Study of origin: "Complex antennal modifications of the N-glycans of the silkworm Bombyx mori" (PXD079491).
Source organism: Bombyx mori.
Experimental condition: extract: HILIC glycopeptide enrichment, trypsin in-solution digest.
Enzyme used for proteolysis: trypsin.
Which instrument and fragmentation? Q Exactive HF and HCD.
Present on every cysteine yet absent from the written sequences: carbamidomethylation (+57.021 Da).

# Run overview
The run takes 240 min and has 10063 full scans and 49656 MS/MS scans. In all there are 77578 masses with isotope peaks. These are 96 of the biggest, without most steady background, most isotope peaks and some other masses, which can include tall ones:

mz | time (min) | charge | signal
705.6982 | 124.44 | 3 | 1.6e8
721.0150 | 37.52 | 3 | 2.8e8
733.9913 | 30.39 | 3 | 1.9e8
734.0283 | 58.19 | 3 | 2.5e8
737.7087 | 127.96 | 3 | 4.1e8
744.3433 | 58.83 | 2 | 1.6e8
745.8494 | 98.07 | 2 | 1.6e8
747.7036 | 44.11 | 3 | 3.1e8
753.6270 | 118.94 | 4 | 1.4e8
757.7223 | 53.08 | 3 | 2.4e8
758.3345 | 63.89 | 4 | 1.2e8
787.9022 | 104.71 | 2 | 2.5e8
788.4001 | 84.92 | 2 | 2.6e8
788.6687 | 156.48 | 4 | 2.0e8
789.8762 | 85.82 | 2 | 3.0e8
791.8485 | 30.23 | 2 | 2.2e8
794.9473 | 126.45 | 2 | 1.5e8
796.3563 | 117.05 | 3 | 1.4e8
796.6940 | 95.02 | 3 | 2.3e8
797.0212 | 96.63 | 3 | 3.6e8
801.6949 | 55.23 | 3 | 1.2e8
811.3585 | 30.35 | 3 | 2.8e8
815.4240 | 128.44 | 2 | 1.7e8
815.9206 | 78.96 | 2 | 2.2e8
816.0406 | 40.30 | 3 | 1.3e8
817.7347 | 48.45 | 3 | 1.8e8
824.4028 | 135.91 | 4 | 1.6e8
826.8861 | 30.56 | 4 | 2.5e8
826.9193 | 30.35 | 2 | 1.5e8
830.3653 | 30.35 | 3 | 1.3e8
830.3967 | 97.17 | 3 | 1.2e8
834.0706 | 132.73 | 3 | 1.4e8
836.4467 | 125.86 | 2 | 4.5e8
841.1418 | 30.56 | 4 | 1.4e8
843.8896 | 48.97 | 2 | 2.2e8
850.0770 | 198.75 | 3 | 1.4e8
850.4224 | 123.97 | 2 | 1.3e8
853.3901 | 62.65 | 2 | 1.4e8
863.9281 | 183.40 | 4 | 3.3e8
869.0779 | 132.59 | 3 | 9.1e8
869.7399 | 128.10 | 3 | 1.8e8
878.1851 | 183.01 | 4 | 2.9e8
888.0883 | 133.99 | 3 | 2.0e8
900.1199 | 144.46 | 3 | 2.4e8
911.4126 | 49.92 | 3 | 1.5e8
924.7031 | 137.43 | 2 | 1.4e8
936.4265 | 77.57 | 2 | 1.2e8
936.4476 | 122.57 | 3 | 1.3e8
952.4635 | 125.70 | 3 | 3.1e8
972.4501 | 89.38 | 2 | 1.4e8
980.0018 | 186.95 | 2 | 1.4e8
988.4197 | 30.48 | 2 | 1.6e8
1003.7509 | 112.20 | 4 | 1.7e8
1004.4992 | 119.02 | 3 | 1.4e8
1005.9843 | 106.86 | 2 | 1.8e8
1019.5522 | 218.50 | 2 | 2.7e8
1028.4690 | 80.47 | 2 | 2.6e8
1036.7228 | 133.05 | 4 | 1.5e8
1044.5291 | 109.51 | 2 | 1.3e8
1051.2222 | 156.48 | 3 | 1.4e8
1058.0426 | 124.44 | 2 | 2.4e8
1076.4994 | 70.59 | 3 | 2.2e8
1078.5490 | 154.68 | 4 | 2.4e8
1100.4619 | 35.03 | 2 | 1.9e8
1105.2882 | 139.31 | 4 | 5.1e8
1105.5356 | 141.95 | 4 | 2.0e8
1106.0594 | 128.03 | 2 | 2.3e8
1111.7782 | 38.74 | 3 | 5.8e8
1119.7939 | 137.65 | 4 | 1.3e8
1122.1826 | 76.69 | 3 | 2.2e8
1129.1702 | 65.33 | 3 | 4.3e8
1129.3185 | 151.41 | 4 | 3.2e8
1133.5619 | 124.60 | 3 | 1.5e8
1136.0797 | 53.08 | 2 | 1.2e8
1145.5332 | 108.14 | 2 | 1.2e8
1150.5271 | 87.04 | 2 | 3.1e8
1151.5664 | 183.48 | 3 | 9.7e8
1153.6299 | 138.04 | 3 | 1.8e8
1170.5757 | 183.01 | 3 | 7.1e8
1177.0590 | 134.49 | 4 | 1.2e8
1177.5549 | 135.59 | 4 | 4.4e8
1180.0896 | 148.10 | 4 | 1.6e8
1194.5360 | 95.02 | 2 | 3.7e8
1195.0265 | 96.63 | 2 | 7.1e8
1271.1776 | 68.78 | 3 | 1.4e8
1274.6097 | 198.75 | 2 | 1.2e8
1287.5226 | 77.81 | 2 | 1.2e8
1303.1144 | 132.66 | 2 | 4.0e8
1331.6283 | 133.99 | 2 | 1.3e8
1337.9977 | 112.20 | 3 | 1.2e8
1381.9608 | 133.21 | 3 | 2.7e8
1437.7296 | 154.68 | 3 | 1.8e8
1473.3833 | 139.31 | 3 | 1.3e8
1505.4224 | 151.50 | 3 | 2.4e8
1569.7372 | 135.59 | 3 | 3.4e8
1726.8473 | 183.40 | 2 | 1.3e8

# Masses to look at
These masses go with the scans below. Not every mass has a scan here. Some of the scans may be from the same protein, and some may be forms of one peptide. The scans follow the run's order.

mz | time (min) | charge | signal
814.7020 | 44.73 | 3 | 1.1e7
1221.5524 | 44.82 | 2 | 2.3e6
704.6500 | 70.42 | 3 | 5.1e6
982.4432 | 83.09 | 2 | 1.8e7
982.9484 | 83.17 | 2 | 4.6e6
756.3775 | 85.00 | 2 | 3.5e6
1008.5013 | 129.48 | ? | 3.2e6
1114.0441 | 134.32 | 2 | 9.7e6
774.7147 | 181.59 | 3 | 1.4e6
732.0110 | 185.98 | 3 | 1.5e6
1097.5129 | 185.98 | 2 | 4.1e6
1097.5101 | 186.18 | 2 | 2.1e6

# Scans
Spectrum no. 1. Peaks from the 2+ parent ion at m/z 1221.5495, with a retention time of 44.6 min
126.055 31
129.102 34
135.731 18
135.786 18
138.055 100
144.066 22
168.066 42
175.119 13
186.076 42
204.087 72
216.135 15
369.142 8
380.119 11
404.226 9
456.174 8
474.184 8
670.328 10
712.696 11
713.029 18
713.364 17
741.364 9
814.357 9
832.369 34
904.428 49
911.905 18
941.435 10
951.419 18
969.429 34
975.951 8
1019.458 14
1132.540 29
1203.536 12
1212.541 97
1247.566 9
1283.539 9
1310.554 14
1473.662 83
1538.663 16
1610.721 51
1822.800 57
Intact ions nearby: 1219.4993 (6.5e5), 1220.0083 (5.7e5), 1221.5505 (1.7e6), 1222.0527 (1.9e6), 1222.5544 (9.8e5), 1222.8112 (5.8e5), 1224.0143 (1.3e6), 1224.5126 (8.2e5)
Candidates:
  ETSSSKPDHPEDIDYAHEQTR (0.99)
Protein: Calponin-homology (CH) domain-containing protein (A0A8R2LWU6)
Assignments: 175.12 (y1); 216.14 (SK internal); 404.23 (y3); 474.18 (b5-H2O); 670.33 (y5); 741.36 (y6); 814.36 (b8-H2O); 832.37 (b8); 904.43 (y7); 911.91 (y15 2+); 941.44 (a9); 951.42 (b9-H2O); 969.43 (b9); 975.95 (y16 2+); 1019.46 (y8); 1132.54 (y9); 1212.54 (prec-H2O 2+); 1247.57 (y10); 1310.55 (b12); 1473.66 (y12); 1538.66 (b14); 1610.72 (y13); 1822.80 (y15)

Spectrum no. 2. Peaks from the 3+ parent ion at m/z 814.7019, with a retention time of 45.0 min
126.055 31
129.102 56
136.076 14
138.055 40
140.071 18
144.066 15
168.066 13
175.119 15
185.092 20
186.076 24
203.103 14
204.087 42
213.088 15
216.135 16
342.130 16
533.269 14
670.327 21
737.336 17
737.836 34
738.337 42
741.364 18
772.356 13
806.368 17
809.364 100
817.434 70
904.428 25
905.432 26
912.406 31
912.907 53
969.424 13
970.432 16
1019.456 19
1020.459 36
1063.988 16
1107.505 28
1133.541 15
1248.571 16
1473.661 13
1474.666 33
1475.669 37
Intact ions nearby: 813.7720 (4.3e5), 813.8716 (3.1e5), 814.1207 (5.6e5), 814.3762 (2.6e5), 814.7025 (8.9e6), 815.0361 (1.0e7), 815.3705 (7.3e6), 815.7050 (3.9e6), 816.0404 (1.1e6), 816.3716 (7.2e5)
Same neutral mass as scan 1, in a different charge state and at about the same time. Shared peaks include scan 1's b9, y1, y5, y6, y7, y8 and y12.
Candidates:
  ETSSSKPDHPEDIDYAHEQTR (0.90)
Protein: Calponin-homology (CH) domain-containing protein (A0A8R2LWU6)
Assignments: 136.08 (imm. Y); 175.12 (y1); 203.10 (a2); 213.09 (b2-H2O); 533.27 (y4); 670.33 (y5); 737.34 (y12 2+); 741.36 (y6); 904.43 (y7); 905.43 (y7 isotope); 969.42 (b9); 1019.46 (y8); 1473.66 (y12)

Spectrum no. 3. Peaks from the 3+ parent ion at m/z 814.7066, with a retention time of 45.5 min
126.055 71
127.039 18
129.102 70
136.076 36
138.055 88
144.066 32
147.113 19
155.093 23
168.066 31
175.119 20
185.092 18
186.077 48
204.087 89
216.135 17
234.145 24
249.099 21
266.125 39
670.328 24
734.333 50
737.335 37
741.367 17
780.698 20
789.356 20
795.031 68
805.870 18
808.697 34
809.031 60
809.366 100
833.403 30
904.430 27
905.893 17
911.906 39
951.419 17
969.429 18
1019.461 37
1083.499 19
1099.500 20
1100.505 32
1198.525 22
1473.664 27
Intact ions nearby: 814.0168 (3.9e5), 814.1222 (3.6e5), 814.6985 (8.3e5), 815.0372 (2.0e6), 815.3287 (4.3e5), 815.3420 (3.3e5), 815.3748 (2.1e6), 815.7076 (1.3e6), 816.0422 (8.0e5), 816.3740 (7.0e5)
Same neutral mass as scan 1, in a different charge state. Recurring here: that scan's b9, y1, y5, y6, y7, y8, y12 and y15 2+.
Candidates:
  ETSSSKPDHPEDIDYAHEQTR (0.90)
Protein: Calponin-homology (CH) domain-containing protein (A0A8R2LWU6)
Assignments: 136.08 (imm. Y); 175.12 (y1); 670.33 (y5); 737.34 (y12 2+); 741.37 (y6); 805.87 (y13 2+); 808.70 (prec-H2O 3+); 809.03 (prec-NH3 3+); 809.37 (prec-NH3 3+ isotope); 904.43 (y7); 911.91 (y15 2+); 951.42 (b9-H2O); 969.43 (b9); 1019.46 (y8); 1473.66 (y12)

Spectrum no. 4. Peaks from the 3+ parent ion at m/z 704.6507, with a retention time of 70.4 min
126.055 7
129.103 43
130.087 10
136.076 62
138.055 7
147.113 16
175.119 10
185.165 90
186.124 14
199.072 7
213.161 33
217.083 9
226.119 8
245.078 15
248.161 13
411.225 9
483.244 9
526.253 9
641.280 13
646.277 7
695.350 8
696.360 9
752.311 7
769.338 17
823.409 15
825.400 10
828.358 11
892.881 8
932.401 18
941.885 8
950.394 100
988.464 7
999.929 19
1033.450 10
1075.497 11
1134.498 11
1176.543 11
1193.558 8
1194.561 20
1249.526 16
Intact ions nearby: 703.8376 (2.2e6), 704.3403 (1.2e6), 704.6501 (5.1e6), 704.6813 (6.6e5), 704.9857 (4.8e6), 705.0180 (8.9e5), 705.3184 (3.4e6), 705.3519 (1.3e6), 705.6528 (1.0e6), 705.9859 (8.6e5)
Candidates:
  IVDEYDKDTTYQDDYTK (0.99)
Protein: Calponin-homology (CH) domain-containing protein (A0A8R2LWU6)
Assignments: 129.10 (y1-H2O); 130.09 (y1-NH3); 136.08 (imm. Y); 147.11 (y1); 185.17 (a2); 199.07 (DT-H2O internal); 213.16 (b2); 217.08 (DT internal); 245.08 (DE internal); 248.16 (y2); 411.23 (y3); 526.25 (y4); 641.28 (y5); 752.31 (y6-NH3); 769.34 (y6); 828.36 (y13 2+); 892.88 (y14 2+); 932.40 (y7); 941.89 (y15-NH3 2+); 950.39 (y15 2+); 999.93 (y16 2+); 1033.45 (y8); 1134.50 (y9); 1249.53 (y10)

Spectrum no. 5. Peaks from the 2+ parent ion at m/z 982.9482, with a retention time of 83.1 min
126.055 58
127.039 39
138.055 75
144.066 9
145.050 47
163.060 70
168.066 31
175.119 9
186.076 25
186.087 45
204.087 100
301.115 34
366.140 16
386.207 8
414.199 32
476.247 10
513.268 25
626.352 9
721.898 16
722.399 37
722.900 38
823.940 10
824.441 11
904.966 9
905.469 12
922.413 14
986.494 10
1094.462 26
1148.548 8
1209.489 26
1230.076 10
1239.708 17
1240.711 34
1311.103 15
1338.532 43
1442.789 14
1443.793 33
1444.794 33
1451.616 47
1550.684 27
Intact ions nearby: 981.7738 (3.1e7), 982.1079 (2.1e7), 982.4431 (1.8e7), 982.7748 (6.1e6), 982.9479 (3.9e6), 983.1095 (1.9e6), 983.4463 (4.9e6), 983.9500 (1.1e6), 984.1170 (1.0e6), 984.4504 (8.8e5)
Candidates:
  NADIVIEDGDTTEDTEAR as its M+1 isotope (0.99)
Protein: Calponin-homology (CH) domain-containing protein (A0A8R2LWU6)
Assignments: 175.12 (y1); 186.09 (b2); 301.12 (b3); 386.21 (a4); 414.20 (b4); 476.25 (y4); 513.27 (b5); 626.35 (b6); 922.41 (y8); 1094.46 (y10); 1209.49 (y11); 1338.53 (y12); 1451.62 (y13); 1550.68 (y14)

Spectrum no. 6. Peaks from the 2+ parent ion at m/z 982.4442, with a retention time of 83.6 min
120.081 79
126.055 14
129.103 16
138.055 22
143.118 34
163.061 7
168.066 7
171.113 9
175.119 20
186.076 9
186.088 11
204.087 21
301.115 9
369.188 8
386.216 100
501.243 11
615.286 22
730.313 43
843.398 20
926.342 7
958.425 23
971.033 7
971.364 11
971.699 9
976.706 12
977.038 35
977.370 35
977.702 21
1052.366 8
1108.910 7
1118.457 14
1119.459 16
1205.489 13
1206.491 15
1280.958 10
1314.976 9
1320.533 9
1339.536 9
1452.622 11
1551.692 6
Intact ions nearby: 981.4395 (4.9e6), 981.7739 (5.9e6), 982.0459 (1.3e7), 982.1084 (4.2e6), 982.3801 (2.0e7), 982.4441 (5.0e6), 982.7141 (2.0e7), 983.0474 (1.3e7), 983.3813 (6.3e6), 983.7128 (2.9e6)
Candidates:
  NADIVIEDGDTTEDTEAR (0.60)
Protein: Calponin-homology (CH) domain-containing protein (A0A8R2LWU6), if the peptide is right
Assignments: 175.12 (y1); 186.09 (b2); 301.12 (b3); 1320.53 (y12-H2O)

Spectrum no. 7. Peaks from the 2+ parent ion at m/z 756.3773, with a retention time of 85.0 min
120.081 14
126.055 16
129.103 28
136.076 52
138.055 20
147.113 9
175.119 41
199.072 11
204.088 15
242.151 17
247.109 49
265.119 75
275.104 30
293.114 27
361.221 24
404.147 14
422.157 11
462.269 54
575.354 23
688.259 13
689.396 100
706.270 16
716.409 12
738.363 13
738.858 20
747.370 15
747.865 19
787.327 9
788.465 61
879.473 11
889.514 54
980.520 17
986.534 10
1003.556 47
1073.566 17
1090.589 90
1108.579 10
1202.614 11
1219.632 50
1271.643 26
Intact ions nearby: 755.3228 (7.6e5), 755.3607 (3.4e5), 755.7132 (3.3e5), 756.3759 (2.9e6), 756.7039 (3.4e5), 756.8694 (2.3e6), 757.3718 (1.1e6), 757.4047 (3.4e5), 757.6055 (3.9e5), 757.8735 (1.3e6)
Candidates:
  EYESNTVNITSVR (0.99)
Protein: Calponin-homology (CH) domain-containing protein (A0A8R2LWU6)
Assignments: 136.08 (imm. Y); 175.12 (y1); 265.12 (a2); 275.10 (b2-H2O); 293.11 (b2); 361.22 (y3); 404.15 (b3-H2O); 422.16 (b3); 462.27 (y4); 575.35 (y5); 689.40 (y6); 706.27 (b6-H2O); 747.37 (prec-H2O 2+); 747.87 (prec-NH3 2+); 788.47 (y7); 889.51 (y8); 986.53 (y9-NH3); 1003.56 (y9); 1073.57 (y10-NH3); 1090.59 (y10); 1202.61 (y11-NH3); 1219.63 (y11)

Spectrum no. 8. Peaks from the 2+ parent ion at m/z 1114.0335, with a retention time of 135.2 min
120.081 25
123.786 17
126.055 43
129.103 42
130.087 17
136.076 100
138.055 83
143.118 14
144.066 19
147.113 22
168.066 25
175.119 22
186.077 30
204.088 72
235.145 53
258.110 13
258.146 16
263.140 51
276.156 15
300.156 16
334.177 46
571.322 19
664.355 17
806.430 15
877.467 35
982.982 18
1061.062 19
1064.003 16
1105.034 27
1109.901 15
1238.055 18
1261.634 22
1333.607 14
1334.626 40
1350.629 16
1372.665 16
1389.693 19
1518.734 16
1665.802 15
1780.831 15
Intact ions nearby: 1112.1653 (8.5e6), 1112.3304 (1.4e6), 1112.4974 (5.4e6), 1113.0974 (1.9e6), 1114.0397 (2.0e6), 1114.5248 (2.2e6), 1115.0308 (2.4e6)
Candidates:
  VGSAMDKEM(+15.99)KNMQILEEEK as its M+1 isotope (0.80)
Assignments: 129.10 (a2); 130.09 (y1-NH3); 147.11 (y1); 258.15 (y2-H2O); 276.16 (y2); 1064.00 (y18 2+); 1105.03 (prec-NH3 2+); 1261.63 (y10); 1665.80 (y13); 1780.83 (y14)

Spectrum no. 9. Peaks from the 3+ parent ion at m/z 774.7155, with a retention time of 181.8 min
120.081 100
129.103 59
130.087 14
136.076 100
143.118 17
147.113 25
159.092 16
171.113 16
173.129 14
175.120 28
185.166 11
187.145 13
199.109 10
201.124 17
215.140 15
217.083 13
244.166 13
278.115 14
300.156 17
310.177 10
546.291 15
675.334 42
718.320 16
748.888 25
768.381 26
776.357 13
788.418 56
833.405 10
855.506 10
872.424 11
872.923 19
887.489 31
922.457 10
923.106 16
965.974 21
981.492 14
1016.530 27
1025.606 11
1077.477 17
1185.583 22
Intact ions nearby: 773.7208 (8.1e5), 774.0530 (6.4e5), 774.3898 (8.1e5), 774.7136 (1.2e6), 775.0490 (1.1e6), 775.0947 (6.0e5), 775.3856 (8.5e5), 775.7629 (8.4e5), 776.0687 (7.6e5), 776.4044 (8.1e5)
Candidates:
  KIVDDFDEDTQEVIEEIER (0.90)
Protein: Calponin-homology (CH) domain-containing protein (A0A8R2LWU6)
Assignments: 120.08 (imm. F); 175.12 (y1); 546.29 (y4); 675.33 (y5); 718.32 (b12 2+); 788.42 (y6); 833.41 (b7); 887.49 (y7); 1016.53 (y8); 1077.48 (b9)
Probable co-eluting peptide: LGEIVTTIPTIGFNVETVEYK [z=3] - 147.11 (y1); 171.11 (b2); 300.16 (b3); 310.18 (y2); 768.38 (y6); 981.49 (y8); 1185.58 (y10)

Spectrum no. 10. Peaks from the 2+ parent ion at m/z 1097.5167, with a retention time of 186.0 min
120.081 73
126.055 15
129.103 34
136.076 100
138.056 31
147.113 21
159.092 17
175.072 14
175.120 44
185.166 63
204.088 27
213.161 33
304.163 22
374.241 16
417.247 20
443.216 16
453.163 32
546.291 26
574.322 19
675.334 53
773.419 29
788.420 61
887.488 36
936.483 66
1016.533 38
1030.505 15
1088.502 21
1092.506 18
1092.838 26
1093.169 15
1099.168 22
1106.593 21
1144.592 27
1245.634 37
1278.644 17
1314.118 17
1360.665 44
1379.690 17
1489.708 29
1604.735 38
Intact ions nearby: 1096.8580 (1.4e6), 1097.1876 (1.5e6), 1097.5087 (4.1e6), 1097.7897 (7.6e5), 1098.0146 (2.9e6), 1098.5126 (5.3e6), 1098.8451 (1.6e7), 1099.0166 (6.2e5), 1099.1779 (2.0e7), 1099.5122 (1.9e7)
Relative to scan 9, this peptide measures about 128.11 Da lighter. The peaks in common include scan 9's y1, y4, y5, y6, y7 and y8.
Candidates:
  IVDDFDEDTQEVIEEIER (0.99)
Protein: Calponin-homology (CH) domain-containing protein (A0A8R2LWU6)
Assignments: 120.08 (imm. F); 175.12 (y1); 185.17 (a2); 213.16 (b2); 304.16 (y2); 417.25 (y3); 443.22 (b4); 546.29 (y4); 675.33 (y5); 788.42 (y6); 887.49 (y7); 1016.53 (y8); 1088.50 (prec-H2O 2+); 1144.59 (y9); 1245.63 (y10); 1360.67 (y11); 1489.71 (y12); 1604.74 (y13)

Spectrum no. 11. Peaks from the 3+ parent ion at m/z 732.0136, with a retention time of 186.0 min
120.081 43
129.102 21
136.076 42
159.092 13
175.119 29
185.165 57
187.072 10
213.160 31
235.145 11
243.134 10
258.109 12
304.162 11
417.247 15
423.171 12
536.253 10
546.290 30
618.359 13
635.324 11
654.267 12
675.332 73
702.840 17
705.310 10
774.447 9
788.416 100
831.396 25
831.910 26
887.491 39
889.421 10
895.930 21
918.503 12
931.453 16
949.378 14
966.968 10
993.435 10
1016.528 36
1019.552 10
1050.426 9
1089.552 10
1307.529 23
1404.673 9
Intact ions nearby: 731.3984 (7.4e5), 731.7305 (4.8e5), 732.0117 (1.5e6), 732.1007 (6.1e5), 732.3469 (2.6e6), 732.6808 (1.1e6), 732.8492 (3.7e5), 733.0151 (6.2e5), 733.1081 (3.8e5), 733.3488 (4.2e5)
Same neutral mass as scan 10, at another charge and at about the same time. The peaks in common include scan 10's y1, y2, y3, y4, y5, y6, y7 and y8.
Candidates:
  IVDDFDEDTQEVIEEIER (0.99)
Protein: Calponin-homology (CH) domain-containing protein (A0A8R2LWU6)
Assignments: 120.08 (imm. F); 175.12 (y1); 185.17 (a2); 213.16 (b2); 243.13 (IE internal); 258.11 (QE internal); 304.16 (y2); 417.25 (y3); 546.29 (y4); 675.33 (y5); 705.31 (b6); 788.42 (y6); 887.49 (y7); 949.38 (b8); 1016.53 (y8); 1050.43 (b9); 1307.53 (b11)

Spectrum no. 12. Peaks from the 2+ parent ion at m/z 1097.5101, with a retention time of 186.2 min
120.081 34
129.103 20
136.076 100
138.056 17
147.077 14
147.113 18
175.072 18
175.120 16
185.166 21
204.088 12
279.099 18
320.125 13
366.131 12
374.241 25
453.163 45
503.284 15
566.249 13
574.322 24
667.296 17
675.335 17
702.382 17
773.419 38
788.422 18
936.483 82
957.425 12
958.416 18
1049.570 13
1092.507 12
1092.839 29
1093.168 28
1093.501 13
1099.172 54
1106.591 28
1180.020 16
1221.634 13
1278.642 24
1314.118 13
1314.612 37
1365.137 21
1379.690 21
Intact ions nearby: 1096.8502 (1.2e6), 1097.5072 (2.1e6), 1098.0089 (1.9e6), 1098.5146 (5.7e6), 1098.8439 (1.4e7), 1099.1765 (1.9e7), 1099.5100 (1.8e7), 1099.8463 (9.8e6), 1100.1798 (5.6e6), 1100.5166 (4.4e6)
Same precursor as scan 10 and at about the same time. Shared peaks include that scan's y1, y5 and y6.
Candidates:
  IVDDFDEDTQEVIEEIER (0.60)
Protein: Calponin-homology (CH) domain-containing protein (A0A8R2LWU6), if the peptide is right
Assignments: 120.08 (imm. F); 175.12 (y1); 185.17 (a2); 675.34 (y5); 788.42 (y6)

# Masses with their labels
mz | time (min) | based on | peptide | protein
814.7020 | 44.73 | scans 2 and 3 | ETSSSKPDHPEDIDYAHEQTR | Calponin-homology (CH) domain-containing protein (A0A8R2LWU6)
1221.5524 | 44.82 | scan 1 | ETSSSKPDHPEDIDYAHEQTR | Calponin-homology (CH) domain-containing protein (A0A8R2LWU6)
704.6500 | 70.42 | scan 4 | IVDEYDKDTTYQDDYTK | Calponin-homology (CH) domain-containing protein (A0A8R2LWU6)
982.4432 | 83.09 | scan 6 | NADIVIEDGDTTEDTEAR (uncertain) | Calponin-homology (CH) domain-containing protein (A0A8R2LWU6), if the peptide is right
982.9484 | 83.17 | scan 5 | NADIVIEDGDTTEDTEAR as its M+1 isotope | Calponin-homology (CH) domain-containing protein (A0A8R2LWU6)
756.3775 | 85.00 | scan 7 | EYESNTVNITSVR | Calponin-homology (CH) domain-containing protein (A0A8R2LWU6)
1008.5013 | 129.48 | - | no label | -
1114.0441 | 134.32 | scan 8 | VGSAMDKEM(+15.99)KNMQILEEEK as its M+1 isotope (uncertain) | -
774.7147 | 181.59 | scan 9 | KIVDDFDEDTQEVIEEIER | Calponin-homology (CH) domain-containing protein (A0A8R2LWU6)
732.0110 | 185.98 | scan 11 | IVDDFDEDTQEVIEEIER | Calponin-homology (CH) domain-containing protein (A0A8R2LWU6)
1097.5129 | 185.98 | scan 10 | IVDDFDEDTQEVIEEIER | Calponin-homology (CH) domain-containing protein (A0A8R2LWU6)
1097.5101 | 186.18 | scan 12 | IVDDFDEDTQEVIEEIER (uncertain) | Calponin-homology (CH) domain-containing protein (A0A8R2LWU6), if the peptide is right

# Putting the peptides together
- Scans 1, 2, 3, 4, 5, 7, 9, 10 and 11: 6 peptides of Calponin-homology (CH) domain-containing protein (A0A8R2LWU6). These scans cover residues 1630-1642, 2091-2111, 2652-2668, 2755-2773 and 3638-3655 of its 3969 residues. Scans 6 and 12 may belong here too.